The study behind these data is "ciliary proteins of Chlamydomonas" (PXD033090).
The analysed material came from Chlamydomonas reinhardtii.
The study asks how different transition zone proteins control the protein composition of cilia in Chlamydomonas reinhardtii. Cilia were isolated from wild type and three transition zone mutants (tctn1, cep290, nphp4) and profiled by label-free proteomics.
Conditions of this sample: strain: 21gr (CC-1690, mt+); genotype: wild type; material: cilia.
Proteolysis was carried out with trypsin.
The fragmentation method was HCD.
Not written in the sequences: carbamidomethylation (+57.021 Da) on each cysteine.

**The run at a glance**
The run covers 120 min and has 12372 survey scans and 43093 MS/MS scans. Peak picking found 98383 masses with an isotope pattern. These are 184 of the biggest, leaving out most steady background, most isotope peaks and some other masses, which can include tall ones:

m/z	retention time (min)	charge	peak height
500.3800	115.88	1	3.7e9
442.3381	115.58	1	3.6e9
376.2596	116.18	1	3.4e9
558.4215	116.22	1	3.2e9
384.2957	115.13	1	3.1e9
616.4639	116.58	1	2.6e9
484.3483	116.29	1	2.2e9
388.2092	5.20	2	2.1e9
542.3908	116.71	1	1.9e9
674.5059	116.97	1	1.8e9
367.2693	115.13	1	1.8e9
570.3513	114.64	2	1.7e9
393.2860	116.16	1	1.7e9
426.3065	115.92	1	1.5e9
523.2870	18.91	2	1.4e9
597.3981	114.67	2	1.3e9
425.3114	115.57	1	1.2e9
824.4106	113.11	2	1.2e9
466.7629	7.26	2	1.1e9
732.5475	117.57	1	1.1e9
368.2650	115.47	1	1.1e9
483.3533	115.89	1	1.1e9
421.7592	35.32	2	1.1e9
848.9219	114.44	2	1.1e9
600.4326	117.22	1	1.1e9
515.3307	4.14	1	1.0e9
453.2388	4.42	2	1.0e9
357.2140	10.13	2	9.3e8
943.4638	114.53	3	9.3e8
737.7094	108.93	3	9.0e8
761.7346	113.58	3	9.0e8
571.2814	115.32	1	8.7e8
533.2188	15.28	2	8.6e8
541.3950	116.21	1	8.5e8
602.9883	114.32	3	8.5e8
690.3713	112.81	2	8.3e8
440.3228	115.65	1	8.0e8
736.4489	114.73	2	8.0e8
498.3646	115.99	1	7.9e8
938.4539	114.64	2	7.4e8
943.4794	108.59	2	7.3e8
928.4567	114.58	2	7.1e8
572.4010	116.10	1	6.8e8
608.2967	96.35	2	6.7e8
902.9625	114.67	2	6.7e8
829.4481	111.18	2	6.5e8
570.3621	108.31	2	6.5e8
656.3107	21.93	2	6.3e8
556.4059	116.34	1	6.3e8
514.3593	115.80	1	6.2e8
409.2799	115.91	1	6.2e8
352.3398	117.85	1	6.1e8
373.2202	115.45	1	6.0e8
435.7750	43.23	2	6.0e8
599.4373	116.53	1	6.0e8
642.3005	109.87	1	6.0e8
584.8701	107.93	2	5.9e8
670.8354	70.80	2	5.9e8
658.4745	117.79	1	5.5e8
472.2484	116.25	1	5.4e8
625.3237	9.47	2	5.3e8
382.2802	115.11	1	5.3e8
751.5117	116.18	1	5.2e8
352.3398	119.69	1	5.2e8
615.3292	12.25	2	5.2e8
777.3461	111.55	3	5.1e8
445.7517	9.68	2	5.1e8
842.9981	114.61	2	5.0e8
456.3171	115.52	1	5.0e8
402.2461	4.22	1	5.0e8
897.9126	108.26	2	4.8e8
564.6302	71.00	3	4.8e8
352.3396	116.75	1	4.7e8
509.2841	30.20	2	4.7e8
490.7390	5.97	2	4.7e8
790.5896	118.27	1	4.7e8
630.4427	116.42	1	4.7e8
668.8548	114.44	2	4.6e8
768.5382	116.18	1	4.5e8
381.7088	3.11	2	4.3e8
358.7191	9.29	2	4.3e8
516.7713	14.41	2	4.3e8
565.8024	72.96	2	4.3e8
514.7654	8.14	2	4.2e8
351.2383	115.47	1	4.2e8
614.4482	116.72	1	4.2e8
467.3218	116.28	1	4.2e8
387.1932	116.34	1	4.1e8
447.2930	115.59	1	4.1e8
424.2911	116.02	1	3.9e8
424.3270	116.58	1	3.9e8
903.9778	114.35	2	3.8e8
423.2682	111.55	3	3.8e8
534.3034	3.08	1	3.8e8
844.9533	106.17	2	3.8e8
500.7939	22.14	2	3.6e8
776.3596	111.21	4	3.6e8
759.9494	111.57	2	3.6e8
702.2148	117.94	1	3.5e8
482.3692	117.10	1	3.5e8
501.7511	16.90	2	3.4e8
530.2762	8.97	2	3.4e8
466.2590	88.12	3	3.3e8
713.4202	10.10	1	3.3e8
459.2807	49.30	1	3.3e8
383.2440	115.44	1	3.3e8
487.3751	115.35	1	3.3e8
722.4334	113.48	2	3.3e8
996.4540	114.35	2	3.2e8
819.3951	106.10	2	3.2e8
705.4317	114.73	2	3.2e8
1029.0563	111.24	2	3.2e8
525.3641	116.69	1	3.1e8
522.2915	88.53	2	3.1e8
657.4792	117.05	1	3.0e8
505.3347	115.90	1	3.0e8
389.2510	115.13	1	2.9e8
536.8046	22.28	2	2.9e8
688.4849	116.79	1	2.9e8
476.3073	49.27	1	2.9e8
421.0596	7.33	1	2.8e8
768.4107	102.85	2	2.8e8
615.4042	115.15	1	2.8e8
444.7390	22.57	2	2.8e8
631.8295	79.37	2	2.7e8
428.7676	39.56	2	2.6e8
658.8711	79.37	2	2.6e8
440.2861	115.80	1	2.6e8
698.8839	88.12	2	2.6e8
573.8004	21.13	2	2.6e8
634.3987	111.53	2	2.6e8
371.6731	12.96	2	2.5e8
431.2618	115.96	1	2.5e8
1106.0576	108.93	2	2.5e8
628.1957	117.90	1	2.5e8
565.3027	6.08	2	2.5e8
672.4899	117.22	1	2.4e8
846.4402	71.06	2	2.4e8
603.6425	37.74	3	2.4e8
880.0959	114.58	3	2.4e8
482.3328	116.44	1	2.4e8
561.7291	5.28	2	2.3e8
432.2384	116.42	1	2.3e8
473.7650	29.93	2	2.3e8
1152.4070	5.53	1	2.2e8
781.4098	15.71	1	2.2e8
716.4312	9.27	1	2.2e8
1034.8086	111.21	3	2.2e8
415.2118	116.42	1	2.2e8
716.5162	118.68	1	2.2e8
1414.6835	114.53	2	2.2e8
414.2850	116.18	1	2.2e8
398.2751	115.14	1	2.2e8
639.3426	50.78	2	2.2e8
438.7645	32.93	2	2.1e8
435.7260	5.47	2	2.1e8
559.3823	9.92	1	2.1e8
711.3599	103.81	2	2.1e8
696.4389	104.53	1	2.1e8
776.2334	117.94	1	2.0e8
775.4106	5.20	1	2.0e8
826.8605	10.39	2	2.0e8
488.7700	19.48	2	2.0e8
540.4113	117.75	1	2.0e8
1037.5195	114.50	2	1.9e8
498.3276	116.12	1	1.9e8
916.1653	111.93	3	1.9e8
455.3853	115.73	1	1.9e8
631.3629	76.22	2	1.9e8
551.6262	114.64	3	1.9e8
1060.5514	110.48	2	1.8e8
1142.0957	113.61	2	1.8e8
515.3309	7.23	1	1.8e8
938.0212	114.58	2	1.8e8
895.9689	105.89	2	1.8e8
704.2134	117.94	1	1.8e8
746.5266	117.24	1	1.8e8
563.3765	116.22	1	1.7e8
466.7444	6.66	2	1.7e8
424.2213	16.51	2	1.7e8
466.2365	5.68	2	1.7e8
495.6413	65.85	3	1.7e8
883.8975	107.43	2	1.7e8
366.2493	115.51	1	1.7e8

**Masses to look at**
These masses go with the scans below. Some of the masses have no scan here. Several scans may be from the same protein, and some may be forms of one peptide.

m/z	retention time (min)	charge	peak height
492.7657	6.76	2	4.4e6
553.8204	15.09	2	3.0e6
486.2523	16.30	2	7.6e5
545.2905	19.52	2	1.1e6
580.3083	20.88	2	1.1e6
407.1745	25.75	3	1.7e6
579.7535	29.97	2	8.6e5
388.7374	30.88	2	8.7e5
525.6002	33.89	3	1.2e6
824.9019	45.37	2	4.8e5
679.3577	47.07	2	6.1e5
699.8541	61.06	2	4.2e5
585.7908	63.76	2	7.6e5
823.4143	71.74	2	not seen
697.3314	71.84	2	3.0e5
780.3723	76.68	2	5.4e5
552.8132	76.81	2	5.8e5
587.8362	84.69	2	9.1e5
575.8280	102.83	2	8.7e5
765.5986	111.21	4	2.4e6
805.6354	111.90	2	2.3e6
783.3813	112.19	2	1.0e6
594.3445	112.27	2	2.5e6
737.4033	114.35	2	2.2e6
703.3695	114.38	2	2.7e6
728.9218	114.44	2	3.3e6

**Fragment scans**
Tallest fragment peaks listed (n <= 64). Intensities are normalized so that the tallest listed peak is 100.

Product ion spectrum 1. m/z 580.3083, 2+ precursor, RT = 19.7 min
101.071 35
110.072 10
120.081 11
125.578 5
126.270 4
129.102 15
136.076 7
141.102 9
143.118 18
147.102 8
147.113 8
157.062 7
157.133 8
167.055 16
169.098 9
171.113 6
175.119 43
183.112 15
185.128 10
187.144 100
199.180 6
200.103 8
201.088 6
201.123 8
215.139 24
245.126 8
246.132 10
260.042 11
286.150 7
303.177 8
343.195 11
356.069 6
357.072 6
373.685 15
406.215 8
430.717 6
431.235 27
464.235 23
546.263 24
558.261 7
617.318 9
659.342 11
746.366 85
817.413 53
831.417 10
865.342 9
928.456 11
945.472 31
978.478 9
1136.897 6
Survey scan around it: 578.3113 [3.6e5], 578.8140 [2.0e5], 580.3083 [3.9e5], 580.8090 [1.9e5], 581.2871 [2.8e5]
Peaks accounted for: 175.119 -> y1 | 303.177 -> y2 | 431.235 -> y3 | 546.263 -> y4 | 659.342 -> y5 | 746.366 -> y6 | 817.413 -> y7 | 945.472 -> y8 | 215.139 -> b2 | 343.195 -> b3 | 286.150 -> y2-NH3 | 928.456 -> y8-NH3 | 464.235 -> y8-H2O^2 | 187.144 -> a2 | 183.112 -> internal SL-H2O | 200.103 -> internal QA | 201.123 -> internal SL | 101.071 -> Q immonium
Sequence: TLQASLDQQR, probability 99%
Protein: Cytoplasmic dynein 2 heavy chain 1 (DHC1B, Q9SMH5)

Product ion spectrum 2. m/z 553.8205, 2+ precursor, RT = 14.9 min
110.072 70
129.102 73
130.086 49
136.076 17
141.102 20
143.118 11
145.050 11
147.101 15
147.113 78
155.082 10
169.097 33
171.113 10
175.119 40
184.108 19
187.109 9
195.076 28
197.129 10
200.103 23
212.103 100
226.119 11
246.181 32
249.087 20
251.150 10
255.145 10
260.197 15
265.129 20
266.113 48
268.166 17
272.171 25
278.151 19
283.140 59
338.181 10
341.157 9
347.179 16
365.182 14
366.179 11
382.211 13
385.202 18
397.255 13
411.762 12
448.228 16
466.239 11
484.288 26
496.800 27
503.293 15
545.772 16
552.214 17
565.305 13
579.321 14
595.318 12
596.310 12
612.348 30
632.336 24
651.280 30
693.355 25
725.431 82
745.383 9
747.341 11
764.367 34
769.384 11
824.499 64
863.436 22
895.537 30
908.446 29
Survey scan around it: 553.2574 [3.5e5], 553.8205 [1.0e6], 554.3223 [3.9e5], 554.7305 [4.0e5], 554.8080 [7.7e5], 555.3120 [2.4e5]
Peaks accounted for: 147.113 -> y1 | 260.197 -> y2 | 397.255 -> y3 | 484.288 -> y4 | 612.348 -> y5 | 725.431 -> y6 | 824.499 -> y7 | 895.537 -> y8 | 496.800 -> y9^2 | 212.103 -> b2 | 283.140 -> b3 | 382.211 -> b4 | 129.102 -> y1-H2O | 130.086 -> y1-NH3 | 595.318 -> y5-NH3 | 195.076 -> b2-NH3 | 265.129 -> b3-H2O | 266.113 -> b3-NH3 | 365.182 -> b4-NH3 | 693.355 -> b7-NH3 | 184.108 -> a2 | 255.145 -> a3 | 141.102 -> internal PA-CO | 143.118 -> internal AV-CO | 169.097 -> internal PA | 171.113 -> internal AV | 251.150 -> internal HL | 268.166 -> internal PAV | 338.181 -> internal SHL | 466.239 -> internal IQSH | 110.072 -> H immonium
Sequence: NPAVIQSHLK, probability 99%
Protein: Cytoplasmic dynein 2 heavy chain 1 (DHC1B, Q9SMH5)

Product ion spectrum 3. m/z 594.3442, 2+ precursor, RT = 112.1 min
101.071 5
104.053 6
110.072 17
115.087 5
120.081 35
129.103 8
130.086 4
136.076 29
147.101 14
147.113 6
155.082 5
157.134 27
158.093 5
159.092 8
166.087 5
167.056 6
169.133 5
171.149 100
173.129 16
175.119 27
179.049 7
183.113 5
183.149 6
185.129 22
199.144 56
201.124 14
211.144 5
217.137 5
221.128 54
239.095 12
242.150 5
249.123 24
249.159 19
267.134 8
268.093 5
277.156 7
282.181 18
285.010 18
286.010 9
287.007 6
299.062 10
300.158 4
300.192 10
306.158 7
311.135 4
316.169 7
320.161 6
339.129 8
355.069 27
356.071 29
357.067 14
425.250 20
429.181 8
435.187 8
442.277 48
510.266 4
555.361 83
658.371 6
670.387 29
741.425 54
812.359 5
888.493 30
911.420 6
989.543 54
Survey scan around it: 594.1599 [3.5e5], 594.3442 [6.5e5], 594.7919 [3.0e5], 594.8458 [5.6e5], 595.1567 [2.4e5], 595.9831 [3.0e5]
Peaks accounted for: 175.119 -> y1 | 442.277 -> y4 | 555.361 -> y5 | 670.387 -> y6 | 741.425 -> y7 | 888.493 -> y8 | 989.543 -> y9 | 199.144 -> b2 | 300.192 -> b3 | 158.093 -> y1-NH3 | 425.250 -> y4-NH3 | 282.181 -> b3-H2O | 171.149 -> a2 | 155.082 -> internal PG | 173.129 -> internal VT-CO | 183.113 -> internal VT-H2O | 183.149 -> internal IP-CO | 201.124 -> internal VT | 211.144 -> internal IP | 221.128 -> internal TF-CO | 249.123 -> internal TF | 300.158 -> internal ADI | 320.161 -> internal TFA | 435.187 -> internal TFAD | 120.081 -> F immonium
Sequence: VVTFADIPGIR, probability 99%
Protein: Cytoplasmic dynein 2 heavy chain 1 (DHC1B, Q9SMH5)

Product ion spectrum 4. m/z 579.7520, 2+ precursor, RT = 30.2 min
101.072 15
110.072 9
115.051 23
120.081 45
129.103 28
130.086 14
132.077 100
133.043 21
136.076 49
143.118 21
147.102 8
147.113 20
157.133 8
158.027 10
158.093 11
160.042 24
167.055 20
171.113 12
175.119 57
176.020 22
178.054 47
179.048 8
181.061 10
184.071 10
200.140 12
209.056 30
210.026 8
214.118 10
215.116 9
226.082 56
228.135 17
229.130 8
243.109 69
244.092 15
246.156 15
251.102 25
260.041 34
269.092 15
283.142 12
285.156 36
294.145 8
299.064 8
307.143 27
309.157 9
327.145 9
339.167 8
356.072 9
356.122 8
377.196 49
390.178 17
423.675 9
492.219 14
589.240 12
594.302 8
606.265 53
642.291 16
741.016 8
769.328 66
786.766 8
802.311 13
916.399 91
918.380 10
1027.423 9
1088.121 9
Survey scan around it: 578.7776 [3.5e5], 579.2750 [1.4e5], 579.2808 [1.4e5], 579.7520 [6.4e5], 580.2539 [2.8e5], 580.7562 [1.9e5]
Peaks accounted for: 175.119 -> y1 | 246.156 -> y2 | 377.196 -> y3 | 492.219 -> y4 | 606.265 -> y5 | 769.328 -> y6 | 916.399 -> y7 | 243.109 -> b2 | 390.178 -> b3 | 158.093 -> y1-NH3 | 229.130 -> y2-NH3 | 589.240 -> y5-NH3 | 1027.423 -> y8-NH3 | 226.082 -> b2-NH3 | 215.116 -> a2 | 101.072 -> Q immonium | 120.081 -> F immonium | 136.076 -> Y immonium
Sequence: NQFYNDMAR, probability 99%
Protein: Cytoplasmic dynein 2 heavy chain 1 (DHC1B, Q9SMH5)

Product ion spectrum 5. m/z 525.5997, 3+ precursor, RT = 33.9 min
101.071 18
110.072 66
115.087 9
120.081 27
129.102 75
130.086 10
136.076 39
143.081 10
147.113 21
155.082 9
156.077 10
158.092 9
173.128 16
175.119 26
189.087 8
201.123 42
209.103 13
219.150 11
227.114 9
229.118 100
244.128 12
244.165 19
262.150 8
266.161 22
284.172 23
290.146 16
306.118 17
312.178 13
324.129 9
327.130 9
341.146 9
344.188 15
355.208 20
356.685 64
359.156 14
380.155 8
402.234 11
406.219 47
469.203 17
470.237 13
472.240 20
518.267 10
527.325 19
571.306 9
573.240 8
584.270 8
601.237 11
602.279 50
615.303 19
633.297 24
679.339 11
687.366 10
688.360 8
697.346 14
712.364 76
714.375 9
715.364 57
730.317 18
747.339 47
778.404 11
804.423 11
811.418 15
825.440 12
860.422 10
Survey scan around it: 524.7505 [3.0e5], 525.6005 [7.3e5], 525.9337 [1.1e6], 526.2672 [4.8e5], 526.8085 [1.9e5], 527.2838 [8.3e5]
Peaks accounted for: 147.113 -> y1 | 284.172 -> y2 | 355.208 -> y3 | 470.237 -> y4 | 633.297 -> y5 | 747.339 -> y6 | 860.422 -> y7 | 244.128 -> b3 | 602.279 -> b6 | 715.364 -> b7 | 129.102 -> y1-H2O | 130.086 -> y1-NH3 | 266.161 -> y2-H2O | 730.317 -> y6-NH3 | 584.270 -> b6-H2O | 697.346 -> b7-H2O | 811.418 -> b8-NH3 | 406.219 -> b8-NH3^2 | 687.366 -> a7 | 324.129 -> internal DAH | 359.156 -> internal KDD | 472.240 -> internal KDDI | 110.072 -> H immonium | 136.076 -> Y immonium
Sequence: GSVKDDIINYDAHK, probability 99%
Protein: Cytoplasmic dynein 2 heavy chain 1 (DHC1B, Q9SMH5)

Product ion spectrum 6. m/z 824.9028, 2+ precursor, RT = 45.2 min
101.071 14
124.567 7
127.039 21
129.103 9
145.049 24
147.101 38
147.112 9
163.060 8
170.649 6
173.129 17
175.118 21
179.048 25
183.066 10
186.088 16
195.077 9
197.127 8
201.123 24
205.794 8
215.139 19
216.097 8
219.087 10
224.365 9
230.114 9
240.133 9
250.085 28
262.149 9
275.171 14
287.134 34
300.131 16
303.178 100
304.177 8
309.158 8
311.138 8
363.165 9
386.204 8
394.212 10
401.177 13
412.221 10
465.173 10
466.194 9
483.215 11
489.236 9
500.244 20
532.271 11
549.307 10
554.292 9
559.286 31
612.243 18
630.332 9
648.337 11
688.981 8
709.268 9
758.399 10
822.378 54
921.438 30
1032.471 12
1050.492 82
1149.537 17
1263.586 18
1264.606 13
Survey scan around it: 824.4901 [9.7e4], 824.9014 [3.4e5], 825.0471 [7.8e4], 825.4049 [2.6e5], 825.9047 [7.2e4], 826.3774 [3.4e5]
Peaks accounted for: 175.118 -> y1 | 303.178 -> y2 | 489.236 -> y4 | 822.378 -> y7 | 921.438 -> y8 | 1050.492 -> y9 | 1149.537 -> y10 | 1263.586 -> y11 | 201.123 -> b2 | 386.204 -> b4 | 500.244 -> b5 | 401.177 -> y3-NH3 | 1032.471 -> y9-H2O | 240.133 -> b3-H2O | 483.215 -> b5-NH3 | 173.129 -> a2 | 186.088 -> internal GQ | 287.134 -> internal TGQ | 300.131 -> internal GQN | 101.071 -> Q immonium
Sequence: VTGQNVEVTTMADQR, probability 99%
Protein: Cytoplasmic dynein 2 heavy chain 1 (DHC1B, Q9SMH5)

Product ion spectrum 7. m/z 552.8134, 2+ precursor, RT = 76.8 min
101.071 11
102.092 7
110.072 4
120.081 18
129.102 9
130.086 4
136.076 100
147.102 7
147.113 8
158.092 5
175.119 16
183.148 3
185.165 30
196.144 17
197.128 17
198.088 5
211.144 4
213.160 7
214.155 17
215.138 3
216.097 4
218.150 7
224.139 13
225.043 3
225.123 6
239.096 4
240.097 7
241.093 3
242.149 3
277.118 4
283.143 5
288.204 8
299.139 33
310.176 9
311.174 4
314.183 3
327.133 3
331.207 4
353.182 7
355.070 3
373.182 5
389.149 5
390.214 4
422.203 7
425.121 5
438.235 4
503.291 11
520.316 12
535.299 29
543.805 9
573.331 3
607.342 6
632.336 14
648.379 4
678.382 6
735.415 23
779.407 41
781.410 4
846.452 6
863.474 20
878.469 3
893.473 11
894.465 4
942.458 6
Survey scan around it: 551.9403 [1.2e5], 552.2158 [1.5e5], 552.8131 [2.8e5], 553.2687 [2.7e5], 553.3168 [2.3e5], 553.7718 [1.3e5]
Peaks accounted for: 175.119 -> y1 | 331.207 -> y3 | 535.299 -> y5 | 648.379 -> y6 | 735.415 -> y7 | 863.474 -> y8 | 242.149 -> b2 | 158.092 -> y1-NH3 | 314.183 -> y3-NH3 | 846.452 -> y8-NH3 | 224.139 -> b2-H2O | 225.123 -> b2-NH3 | 353.182 -> b3-NH3 | 101.071 -> a1 | 214.155 -> a2 | 543.805 -> p-H2O^2 | 120.081 -> F immonium
Sequence: QLQSLGFGVR, probability 99%
Protein: Cytoplasmic dynein 2 heavy chain 1 (DHC1B, Q9SMH5)

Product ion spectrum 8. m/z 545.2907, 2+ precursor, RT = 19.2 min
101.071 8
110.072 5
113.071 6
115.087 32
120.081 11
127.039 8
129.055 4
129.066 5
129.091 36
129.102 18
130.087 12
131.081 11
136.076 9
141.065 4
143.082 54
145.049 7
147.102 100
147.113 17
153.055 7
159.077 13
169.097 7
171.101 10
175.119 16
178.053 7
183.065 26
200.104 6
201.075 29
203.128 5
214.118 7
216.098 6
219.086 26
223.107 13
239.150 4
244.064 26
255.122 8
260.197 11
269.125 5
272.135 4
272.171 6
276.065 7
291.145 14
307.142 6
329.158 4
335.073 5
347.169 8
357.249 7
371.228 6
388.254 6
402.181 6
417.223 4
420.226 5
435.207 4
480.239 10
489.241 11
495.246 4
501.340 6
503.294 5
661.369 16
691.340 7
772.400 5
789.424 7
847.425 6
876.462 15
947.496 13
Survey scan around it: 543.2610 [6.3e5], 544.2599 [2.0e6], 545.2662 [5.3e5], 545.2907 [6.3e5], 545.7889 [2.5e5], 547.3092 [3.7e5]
Peaks accounted for: 147.113 -> y1 | 260.197 -> y2 | 388.254 -> y3 | 501.340 -> y4 | 661.369 -> y5 | 789.424 -> y6 | 876.462 -> y7 | 947.496 -> y8 | 143.082 -> b2 | 214.118 -> b3 | 129.102 -> y1-H2O | 130.087 -> y1-NH3 | 371.228 -> y3-NH3 | 772.400 -> y6-NH3 | 115.087 -> a2 | 402.181 -> internal QCL | 101.071 -> Q immonium
Sequence: AAASQCLQLK, probability 99%
Protein: Cytoplasmic dynein 2 heavy chain 1 (DHC1B, Q9SMH5)

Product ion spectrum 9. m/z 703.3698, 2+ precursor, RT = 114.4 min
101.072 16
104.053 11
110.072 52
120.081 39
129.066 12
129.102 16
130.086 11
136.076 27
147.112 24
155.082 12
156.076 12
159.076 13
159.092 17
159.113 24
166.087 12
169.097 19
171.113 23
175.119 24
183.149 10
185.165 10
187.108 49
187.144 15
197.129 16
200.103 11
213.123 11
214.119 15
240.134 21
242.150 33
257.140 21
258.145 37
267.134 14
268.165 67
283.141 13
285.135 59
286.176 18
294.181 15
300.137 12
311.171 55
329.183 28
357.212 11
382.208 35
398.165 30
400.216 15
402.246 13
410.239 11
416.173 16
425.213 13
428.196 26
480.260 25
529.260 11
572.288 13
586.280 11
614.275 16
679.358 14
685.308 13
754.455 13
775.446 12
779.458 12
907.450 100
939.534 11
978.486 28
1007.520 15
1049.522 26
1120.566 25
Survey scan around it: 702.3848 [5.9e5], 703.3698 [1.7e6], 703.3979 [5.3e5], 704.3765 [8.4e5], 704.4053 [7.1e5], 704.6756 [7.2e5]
Peaks accounted for: 147.112 -> y1 | 294.181 -> y2 | 480.260 -> y3 | 679.358 -> y5 | 907.450 -> y7 | 978.486 -> y8 | 1049.522 -> y9 | 1120.566 -> y10 | 187.108 -> b2 | 286.176 -> b3 | 357.212 -> b4 | 129.102 -> y1-H2O | 130.086 -> y1-NH3 | 169.097 -> b2-H2O | 268.165 -> b3-H2O | 410.239 -> b5-H2O | 159.113 -> a2 | 214.119 -> internal AAA | 240.134 -> internal AAP | 242.150 -> internal VAA | 258.145 -> internal SVA | 300.137 -> internal APM | 311.171 -> internal AAAP | 329.183 -> internal SVAA | 428.196 -> internal PMAQ | 614.275 -> internal PMAQW | 101.072 -> Q immonium | 104.053 -> M immonium | 120.081 -> F immonium | 159.092 -> W immonium
Sequence: VSVAAAPMAQWFK, probability 99%
Protein: Cytoplasmic dynein 2 heavy chain 1 (DHC1B, Q9SMH5)

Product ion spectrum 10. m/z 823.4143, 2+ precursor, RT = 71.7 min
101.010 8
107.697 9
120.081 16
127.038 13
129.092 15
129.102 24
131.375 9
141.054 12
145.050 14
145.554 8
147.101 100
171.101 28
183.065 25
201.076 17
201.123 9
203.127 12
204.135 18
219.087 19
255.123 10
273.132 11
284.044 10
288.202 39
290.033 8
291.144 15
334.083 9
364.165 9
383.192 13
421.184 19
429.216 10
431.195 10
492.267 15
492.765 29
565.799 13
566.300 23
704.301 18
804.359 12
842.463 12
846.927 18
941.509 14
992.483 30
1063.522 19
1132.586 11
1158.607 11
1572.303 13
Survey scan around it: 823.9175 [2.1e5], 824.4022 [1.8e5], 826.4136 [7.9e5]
Peaks accounted for: 204.135 -> y2 | 364.165 -> y3 | 421.184 -> y4 | 704.301 -> y7 | 842.463 -> b7 | 941.509 -> b8 | 129.102 -> y1-H2O | 120.081 -> F immonium
Sequence: NRDPFLVVGPEGCGK selected as M+1, probability 85% / other, probability 15%
Protein: Cytoplasmic dynein 2 heavy chain 1 (DHC1B, Q9SMH5)

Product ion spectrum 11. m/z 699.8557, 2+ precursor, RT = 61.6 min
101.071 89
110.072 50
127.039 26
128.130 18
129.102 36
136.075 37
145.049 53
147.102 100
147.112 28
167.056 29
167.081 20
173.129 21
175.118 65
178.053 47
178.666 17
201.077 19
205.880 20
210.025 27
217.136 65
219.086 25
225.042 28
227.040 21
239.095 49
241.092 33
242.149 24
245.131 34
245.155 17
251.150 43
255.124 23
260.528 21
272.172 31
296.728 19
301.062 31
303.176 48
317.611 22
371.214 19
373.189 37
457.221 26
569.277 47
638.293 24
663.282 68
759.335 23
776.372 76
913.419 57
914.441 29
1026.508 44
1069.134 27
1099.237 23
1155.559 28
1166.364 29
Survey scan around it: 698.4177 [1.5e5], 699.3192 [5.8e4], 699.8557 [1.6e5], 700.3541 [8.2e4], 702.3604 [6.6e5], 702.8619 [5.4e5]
Peaks accounted for: 175.118 -> y1 | 303.176 -> y2 | 663.282 -> y5 | 776.372 -> y6 | 913.419 -> y7 | 457.221 -> y7^2 | 1026.508 -> y8 | 245.131 -> b2 | 373.189 -> b3 | 759.335 -> y6-NH3 | 569.277 -> y9-NH3^2 | 217.136 -> a2 | 101.071 -> Q immonium | 110.072 -> H immonium
Sequence: MLQLHLACEQR, probability 99%
Protein: Cytoplasmic dynein 2 heavy chain 1 (DHC1B, Q9SMH5)

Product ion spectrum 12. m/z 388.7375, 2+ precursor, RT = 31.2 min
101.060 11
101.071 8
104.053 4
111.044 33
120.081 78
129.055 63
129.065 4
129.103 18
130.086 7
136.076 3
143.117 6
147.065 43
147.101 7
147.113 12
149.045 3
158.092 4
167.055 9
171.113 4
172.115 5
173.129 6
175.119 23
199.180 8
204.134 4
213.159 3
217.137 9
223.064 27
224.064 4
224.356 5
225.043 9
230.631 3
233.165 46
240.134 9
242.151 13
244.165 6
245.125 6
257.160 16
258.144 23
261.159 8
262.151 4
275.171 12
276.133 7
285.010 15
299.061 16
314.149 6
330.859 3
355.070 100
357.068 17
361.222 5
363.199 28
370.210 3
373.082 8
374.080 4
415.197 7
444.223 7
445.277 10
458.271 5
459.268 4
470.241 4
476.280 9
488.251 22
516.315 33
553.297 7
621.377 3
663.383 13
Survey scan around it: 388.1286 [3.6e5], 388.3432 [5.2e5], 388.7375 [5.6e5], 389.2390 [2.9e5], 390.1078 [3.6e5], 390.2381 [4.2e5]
Peaks accounted for: 147.113 -> y1 | 275.171 -> y2 | 445.277 -> y4 | 516.315 -> y5 | 663.383 -> y6 | 261.159 -> b2 | 129.103 -> y1-H2O | 130.086 -> y1-NH3 | 257.160 -> y2-H2O | 258.144 -> y2-NH3 | 233.165 -> a2 | 242.151 -> internal AGI | 276.133 -> internal FAG | 370.210 -> internal AGIQ | 101.071 -> Q immonium | 120.081 -> F immonium
Sequence: LFAGIQK, probability 98%
Protein: Cytoplasmic dynein 2 heavy chain 1 (DHC1B, Q9SMH5)

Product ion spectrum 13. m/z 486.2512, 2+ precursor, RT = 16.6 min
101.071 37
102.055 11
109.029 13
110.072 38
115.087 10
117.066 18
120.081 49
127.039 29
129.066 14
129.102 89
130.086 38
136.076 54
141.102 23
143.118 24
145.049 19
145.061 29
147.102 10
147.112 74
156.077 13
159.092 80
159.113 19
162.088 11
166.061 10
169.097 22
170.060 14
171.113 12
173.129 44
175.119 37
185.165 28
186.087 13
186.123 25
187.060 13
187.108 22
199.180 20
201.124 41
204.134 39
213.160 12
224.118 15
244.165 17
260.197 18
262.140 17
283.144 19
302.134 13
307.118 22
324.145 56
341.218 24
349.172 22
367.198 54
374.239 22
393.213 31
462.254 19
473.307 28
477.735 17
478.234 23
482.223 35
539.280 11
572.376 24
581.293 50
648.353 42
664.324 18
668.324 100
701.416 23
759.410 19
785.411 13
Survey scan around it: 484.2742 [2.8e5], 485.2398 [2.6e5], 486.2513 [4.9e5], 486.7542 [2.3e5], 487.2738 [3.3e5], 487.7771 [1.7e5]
Peaks accounted for: 147.112 -> y1 | 262.140 -> y2 | 349.172 -> y3 | 462.254 -> y4 | 648.353 -> y6 | 785.411 -> y7 | 393.213 -> y7^2 | 324.145 -> b2 | 129.102 -> y1-H2O | 130.086 -> y1-NH3 | 477.735 -> p-NH3^2 | 110.072 -> H immonium | 159.092 -> W immonium
Sequence: WHSVLSDK, probability 99%
Protein: Cytoplasmic dynein 2 heavy chain 1 (DHC1B, Q9SMH5)

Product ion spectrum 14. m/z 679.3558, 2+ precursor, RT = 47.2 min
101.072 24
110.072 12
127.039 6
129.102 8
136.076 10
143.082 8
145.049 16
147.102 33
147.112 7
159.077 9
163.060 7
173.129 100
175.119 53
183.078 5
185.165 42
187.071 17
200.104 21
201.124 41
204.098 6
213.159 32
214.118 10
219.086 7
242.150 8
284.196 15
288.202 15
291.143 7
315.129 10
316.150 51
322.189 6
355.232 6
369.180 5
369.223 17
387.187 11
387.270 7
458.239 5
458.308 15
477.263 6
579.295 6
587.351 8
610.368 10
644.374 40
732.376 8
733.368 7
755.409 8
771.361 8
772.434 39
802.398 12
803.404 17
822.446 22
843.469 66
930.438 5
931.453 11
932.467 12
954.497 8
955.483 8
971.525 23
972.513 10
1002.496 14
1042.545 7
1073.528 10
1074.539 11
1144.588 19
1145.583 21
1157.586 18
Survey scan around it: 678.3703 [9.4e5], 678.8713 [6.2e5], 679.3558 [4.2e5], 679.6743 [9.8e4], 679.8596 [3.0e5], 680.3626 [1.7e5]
Peaks accounted for: 175.119 -> y1 | 288.202 -> y2 | 387.270 -> y3 | 458.308 -> y4 | 587.351 -> y5 | 644.374 -> y6 | 772.434 -> y7 | 843.469 -> y8 | 971.525 -> y9 | 1157.586 -> y11 | 579.295 -> y11^2 | 201.124 -> b2 | 316.150 -> b3 | 387.187 -> b4 | 771.361 -> b8 | 755.409 -> y7-NH3 | 954.497 -> y9-NH3 | 477.263 -> y9-H2O^2 | 369.180 -> b4-H2O | 173.129 -> a2 | 159.077 -> internal DA-CO | 185.165 -> internal VI-CO | 187.071 -> internal DA | 200.104 -> internal AQ | 213.159 -> internal VI | 284.196 -> internal AVI | 315.129 -> internal DAQ | 101.072 -> Q immonium
Sequence: SLDAQAQGEAVIR, probability 99%
Protein: Cytoplasmic dynein 2 heavy chain 1 (DHC1B, Q9SMH5)

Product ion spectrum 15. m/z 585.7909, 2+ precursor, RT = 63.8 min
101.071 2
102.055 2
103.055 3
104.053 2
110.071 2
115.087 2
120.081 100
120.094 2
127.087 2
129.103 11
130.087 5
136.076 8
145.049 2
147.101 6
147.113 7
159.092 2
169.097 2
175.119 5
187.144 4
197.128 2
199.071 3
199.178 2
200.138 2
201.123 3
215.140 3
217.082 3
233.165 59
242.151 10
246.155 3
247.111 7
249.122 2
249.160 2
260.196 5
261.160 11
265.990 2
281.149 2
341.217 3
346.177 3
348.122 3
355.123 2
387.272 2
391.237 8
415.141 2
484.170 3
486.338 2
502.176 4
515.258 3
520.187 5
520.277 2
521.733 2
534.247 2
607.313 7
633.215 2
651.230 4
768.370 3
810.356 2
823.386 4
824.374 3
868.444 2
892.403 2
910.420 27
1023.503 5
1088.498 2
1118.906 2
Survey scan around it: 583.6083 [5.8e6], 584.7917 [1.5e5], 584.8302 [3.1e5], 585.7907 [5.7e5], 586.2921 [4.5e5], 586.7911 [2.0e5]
Peaks accounted for: 147.113 -> y1 | 260.196 -> y2 | 391.237 -> y3 | 520.277 -> y4 | 607.313 -> y5 | 823.386 -> y7 | 910.420 -> y8 | 1023.503 -> y9 | 261.160 -> b2 | 129.103 -> y1-H2O | 130.087 -> y1-NH3 | 892.403 -> y8-H2O | 233.165 -> a2 | 199.071 -> internal SE-H2O | 201.123 -> internal LS | 217.082 -> internal SE | 348.122 -> internal SEM | 102.055 -> E immonium | 104.053 -> M immonium | 120.081 -> F immonium
Sequence: FLSSESEMLK, probability 99%
Protein: Cytoplasmic dynein 2 heavy chain 1 (DHC1B, Q9SMH5)

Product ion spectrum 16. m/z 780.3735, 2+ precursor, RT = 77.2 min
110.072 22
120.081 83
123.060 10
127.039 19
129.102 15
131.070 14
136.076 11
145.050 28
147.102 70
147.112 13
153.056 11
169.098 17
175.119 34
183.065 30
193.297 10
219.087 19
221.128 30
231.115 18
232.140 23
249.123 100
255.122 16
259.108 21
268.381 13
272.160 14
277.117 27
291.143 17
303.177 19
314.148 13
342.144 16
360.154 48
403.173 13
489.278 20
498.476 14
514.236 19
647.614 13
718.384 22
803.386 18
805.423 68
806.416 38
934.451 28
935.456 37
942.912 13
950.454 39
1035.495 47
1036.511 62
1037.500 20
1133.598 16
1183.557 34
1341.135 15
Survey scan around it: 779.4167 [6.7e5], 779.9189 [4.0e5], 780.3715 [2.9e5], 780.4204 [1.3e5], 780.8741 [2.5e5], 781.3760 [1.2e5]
Peaks accounted for: 175.119 -> y1 | 232.140 -> y2 | 303.177 -> y3 | 489.278 -> y5 | 718.384 -> y7 | 805.423 -> y8 | 934.451 -> y9 | 1035.495 -> y10 | 277.117 -> b2 | 259.108 -> b2-H2O | 360.154 -> b3-H2O | 249.123 -> a2 | 120.081 -> F immonium
Sequence: EFTFTESTQSVAGR, probability 99%
Protein: Cytoplasmic dynein 2 heavy chain 1 (DHC1B, Q9SMH5)

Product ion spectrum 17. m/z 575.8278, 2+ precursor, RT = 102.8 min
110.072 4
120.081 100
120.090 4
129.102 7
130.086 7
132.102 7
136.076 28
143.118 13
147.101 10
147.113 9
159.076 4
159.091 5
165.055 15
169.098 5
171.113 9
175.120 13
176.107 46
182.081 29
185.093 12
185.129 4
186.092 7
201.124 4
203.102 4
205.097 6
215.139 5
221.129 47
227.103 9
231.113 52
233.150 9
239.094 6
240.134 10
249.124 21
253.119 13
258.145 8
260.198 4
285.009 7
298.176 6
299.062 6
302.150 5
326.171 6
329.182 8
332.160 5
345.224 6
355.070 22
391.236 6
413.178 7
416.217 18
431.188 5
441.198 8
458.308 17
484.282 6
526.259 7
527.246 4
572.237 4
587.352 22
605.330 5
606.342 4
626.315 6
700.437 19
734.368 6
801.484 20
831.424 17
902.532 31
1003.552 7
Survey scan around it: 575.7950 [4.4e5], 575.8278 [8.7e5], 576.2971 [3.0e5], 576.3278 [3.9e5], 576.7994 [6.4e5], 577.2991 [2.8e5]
Peaks accounted for: 175.120 -> y1 | 345.224 -> y3 | 458.308 -> y4 | 587.352 -> y5 | 700.437 -> y6 | 801.484 -> y7 | 902.532 -> y8 | 249.124 -> b2 | 231.113 -> b2-H2O | 332.160 -> b3-H2O | 221.129 -> a2 | 143.118 -> internal AV-CO | 171.113 -> internal AV | 185.093 -> internal TT-H2O | 185.129 -> internal LA | 203.102 -> internal TT | 215.139 -> internal TL | 120.081 -> F immonium
Sequence: FTTTLELAVR, probability 99%
Protein: Cytoplasmic dynein 2 heavy chain 1 (DHC1B, Q9SMH5)

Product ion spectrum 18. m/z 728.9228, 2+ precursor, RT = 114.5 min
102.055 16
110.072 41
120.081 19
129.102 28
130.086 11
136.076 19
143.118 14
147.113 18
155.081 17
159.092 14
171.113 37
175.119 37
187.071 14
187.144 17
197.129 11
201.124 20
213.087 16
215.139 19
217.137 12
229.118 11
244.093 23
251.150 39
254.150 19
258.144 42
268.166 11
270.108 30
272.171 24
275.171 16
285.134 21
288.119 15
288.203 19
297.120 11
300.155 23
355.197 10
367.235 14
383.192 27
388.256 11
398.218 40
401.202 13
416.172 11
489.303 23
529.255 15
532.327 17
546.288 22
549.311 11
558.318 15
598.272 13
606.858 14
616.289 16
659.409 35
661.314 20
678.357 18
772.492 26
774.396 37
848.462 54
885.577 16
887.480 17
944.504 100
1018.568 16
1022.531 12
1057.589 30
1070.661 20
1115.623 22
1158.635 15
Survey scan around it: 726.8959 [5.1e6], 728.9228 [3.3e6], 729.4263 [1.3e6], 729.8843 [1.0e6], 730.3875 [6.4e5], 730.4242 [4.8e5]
Peaks accounted for: 147.113 -> y1 | 275.171 -> y2 | 388.256 -> y3 | 489.303 -> y4 | 659.409 -> y6 | 772.492 -> y7 | 885.577 -> y8 | 1070.661 -> y10 | 258.144 -> b3 | 129.102 -> y1-H2O | 130.086 -> y1-NH3 | 102.055 -> E immonium
Sequence: SGLEGQLLGLTLQK, probability 99%
Protein: Cytoplasmic dynein 2 heavy chain 1 (DHC1B, Q9SMH5)

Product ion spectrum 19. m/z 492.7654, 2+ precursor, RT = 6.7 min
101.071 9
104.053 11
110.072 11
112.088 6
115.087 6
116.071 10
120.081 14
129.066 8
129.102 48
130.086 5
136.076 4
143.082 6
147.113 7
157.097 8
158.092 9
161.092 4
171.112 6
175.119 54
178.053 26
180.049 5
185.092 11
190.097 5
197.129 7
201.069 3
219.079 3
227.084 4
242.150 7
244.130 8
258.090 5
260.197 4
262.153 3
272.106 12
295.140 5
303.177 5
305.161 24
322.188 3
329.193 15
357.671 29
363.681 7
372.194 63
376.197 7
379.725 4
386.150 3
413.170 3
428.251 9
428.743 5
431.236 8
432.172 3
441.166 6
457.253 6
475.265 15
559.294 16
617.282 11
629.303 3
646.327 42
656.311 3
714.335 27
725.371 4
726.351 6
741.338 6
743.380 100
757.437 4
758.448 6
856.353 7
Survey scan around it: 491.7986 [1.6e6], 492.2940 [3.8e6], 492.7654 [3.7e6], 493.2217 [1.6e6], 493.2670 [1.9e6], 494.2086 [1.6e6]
Peaks accounted for: 175.119 -> y1 | 303.177 -> y2 | 431.236 -> y3 | 559.294 -> y4 | 646.327 -> y5 | 743.380 -> y6 | 372.194 -> y6^2 | 129.066 -> b2 | 242.150 -> b3 | 158.092 -> y1-NH3 | 629.303 -> y5-NH3 | 725.371 -> y6-H2O | 726.351 -> y6-NH3 | 363.681 -> y6-NH3^2 | 101.071 -> a2 | 157.097 -> internal PS-CO | 185.092 -> internal PS | 112.088 -> R-NH3 immonium
Sequence: GALPSQQQR, probability 99%
Protein: Cytoplasmic dynein 2 heavy chain 1 (DHC1B, Q9SMH5)

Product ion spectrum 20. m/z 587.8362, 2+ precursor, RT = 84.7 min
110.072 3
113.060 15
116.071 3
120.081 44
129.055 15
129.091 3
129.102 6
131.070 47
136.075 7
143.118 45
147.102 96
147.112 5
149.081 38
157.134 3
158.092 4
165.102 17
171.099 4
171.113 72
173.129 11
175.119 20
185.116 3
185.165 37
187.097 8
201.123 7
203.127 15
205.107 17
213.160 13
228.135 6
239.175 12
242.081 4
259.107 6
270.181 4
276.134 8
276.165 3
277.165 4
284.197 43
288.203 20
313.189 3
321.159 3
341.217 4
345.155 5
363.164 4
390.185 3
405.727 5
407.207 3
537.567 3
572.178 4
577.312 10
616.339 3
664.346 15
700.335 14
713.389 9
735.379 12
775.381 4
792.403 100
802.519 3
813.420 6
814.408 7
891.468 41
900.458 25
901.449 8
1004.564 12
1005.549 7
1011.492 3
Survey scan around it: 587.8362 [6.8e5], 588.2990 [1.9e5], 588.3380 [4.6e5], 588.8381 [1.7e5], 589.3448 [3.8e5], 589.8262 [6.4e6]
Peaks accounted for: 175.119 -> y1 | 276.165 -> y2 | 407.207 -> y3 | 577.312 -> y5 | 664.346 -> y6 | 735.379 -> y7 | 792.403 -> y8 | 891.468 -> y9 | 1004.564 -> y10 | 171.113 -> b2 | 284.197 -> b3 | 158.092 -> y1-NH3 | 390.185 -> y3-NH3 | 775.381 -> y8-NH3 | 143.118 -> a2 | 228.135 -> internal VGA | 270.181 -> internal LVG | 341.217 -> internal LVGA
Sequence: AVLVGASGLMTR, probability 99%
Protein: Cytoplasmic dynein 2 heavy chain 1 (DHC1B, Q9SMH5)

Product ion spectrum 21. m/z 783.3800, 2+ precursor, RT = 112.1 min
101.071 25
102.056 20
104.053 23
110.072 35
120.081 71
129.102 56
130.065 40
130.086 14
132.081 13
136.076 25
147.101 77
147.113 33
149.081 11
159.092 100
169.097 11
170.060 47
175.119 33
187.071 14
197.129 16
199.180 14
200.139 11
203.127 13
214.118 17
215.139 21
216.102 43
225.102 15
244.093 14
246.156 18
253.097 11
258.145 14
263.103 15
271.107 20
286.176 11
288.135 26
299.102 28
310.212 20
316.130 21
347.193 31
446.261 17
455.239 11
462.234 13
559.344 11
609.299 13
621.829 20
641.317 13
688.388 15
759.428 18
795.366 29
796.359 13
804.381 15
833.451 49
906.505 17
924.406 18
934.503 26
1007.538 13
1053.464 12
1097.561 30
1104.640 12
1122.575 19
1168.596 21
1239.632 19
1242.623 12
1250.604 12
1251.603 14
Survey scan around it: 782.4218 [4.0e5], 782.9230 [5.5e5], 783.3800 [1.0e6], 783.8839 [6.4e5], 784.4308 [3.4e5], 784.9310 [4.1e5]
Peaks accounted for: 147.113 -> y1 | 347.193 -> y3 | 446.261 -> y4 | 559.344 -> y5 | 688.388 -> y6 | 759.428 -> y7 | 906.505 -> y8 | 1007.538 -> y9 | 1122.575 -> y10 | 316.130 -> b2 | 129.102 -> y1-H2O | 130.086 -> y1-NH3 | 258.145 -> y2-H2O | 288.135 -> a2 | 101.071 -> Q immonium | 102.056 -> E immonium | 120.081 -> F immonium | 159.092 -> W immonium
Sequence: WEQDTFAELVAEK, probability 99%
Protein: Cytoplasmic dynein 2 heavy chain 1 (DHC1B, Q9SMH5)

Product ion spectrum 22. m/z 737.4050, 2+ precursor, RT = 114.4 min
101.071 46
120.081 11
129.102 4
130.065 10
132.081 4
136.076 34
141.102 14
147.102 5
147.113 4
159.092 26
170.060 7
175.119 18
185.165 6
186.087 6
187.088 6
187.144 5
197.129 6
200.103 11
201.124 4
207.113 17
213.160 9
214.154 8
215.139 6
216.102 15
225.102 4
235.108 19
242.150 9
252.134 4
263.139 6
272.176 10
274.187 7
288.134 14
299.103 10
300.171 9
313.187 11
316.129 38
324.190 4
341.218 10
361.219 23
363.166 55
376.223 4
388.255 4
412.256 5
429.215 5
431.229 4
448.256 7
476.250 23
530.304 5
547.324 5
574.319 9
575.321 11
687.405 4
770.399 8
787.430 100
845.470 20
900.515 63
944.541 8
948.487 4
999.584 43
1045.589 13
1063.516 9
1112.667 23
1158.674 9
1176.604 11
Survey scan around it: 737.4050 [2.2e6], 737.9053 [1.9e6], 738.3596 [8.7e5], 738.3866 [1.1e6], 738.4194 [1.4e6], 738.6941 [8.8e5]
Peaks accounted for: 147.113 -> y1 | 388.255 -> y3 | 574.319 -> y5 | 687.405 -> y6 | 845.470 -> y8 | 944.541 -> y9 | 1045.589 -> y10 | 1158.674 -> y11 | 316.129 -> b2 | 429.215 -> b3 | 129.102 -> y1-H2O | 288.134 -> a2 | 101.071 -> Q immonium | 159.092 -> W immonium
Sequence: WEITVGTLGEQLK, probability 99%
Protein: Cytoplasmic dynein 2 heavy chain 1 (DHC1B, Q9SMH5)

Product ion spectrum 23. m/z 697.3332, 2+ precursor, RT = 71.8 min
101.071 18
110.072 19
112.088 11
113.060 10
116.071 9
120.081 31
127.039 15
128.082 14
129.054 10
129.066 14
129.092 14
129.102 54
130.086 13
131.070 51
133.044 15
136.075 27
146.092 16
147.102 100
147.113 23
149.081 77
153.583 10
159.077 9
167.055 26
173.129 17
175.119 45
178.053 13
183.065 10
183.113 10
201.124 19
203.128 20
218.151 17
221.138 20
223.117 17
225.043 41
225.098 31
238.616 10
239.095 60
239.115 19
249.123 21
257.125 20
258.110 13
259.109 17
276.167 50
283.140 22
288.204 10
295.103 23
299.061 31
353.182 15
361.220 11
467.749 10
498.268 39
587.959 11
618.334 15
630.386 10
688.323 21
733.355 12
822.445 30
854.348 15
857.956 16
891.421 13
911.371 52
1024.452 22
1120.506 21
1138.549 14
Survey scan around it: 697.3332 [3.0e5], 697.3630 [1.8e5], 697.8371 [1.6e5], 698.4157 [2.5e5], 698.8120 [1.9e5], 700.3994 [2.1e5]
Peaks accounted for: 175.119 -> y1 | 276.167 -> y2 | 854.348 -> y7 | 911.371 -> y8 | 1024.452 -> y9 | 257.125 -> b2 | 1120.506 -> y10-NH3 | 239.115 -> b2-H2O | 353.182 -> b3-NH3 | 101.071 -> a1 | 688.323 -> p-H2O^2 | 112.088 -> R-NH3 immonium
Sequence: QQLLGSMNMDTR, probability 99%
Protein: Cytoplasmic dynein 2 heavy chain 1 (DHC1B, Q9SMH5)

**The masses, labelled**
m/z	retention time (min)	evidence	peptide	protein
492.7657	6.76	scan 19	GALPSQQQR	DHC1B
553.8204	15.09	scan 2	NPAVIQSHLK	DHC1B
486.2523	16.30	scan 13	WHSVLSDK	DHC1B
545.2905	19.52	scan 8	AAASQCLQLK	DHC1B
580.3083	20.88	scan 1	TLQASLDQQR	DHC1B
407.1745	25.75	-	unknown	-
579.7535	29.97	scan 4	NQFYNDMAR	DHC1B
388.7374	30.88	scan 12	LFAGIQK	DHC1B
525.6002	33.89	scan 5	GSVKDDIINYDAHK	DHC1B
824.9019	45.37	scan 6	VTGQNVEVTTMADQR	DHC1B
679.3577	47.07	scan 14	SLDAQAQGEAVIR	DHC1B
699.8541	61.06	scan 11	MLQLHLACEQR	DHC1B
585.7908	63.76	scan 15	FLSSESEMLK	DHC1B
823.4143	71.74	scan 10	NRDPFLVVGPEGCGK selected as M+1	DHC1B
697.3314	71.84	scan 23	QQLLGSMNMDTR	DHC1B
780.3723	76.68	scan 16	EFTFTESTQSVAGR	DHC1B
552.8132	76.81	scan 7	QLQSLGFGVR	DHC1B
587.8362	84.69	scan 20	AVLVGASGLMTR	DHC1B
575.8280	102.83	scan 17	FTTTLELAVR	DHC1B
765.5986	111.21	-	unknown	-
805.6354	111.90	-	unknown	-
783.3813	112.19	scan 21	WEQDTFAELVAEK	DHC1B
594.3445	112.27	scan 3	VVTFADIPGIR	DHC1B
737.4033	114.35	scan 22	WEITVGTLGEQLK	DHC1B
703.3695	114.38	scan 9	VSVAAAPMAQWFK	DHC1B
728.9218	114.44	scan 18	SGLEGQLLGLTLQK	DHC1B

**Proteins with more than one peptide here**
- Scans 1, 2, 3, 4, 5, 6, 7, 8, 9, 10, 11, 12, 13, 14, 15, 16, 17, 18, 19, 20, 21, 22 and 23: 23 peptides of Cytoplasmic dynein 2 heavy chain 1 (DHC1B, Q9SMH5). These scans cover residues 307-318, 643-652, 748-755, 1309-1321, 1335-1348, 1422-1430, 1451-1461, 1509-1518, 1520-1526, 1592-1601, 2017-2027, 2071-2082, 2263-2271, 2326-2340, 2626-2638, 3057-3070, 3098-3110, 3202-3214, 3259-3268, 3314-3338, 3416-3429 and 3499-3508 of its 4334 residues.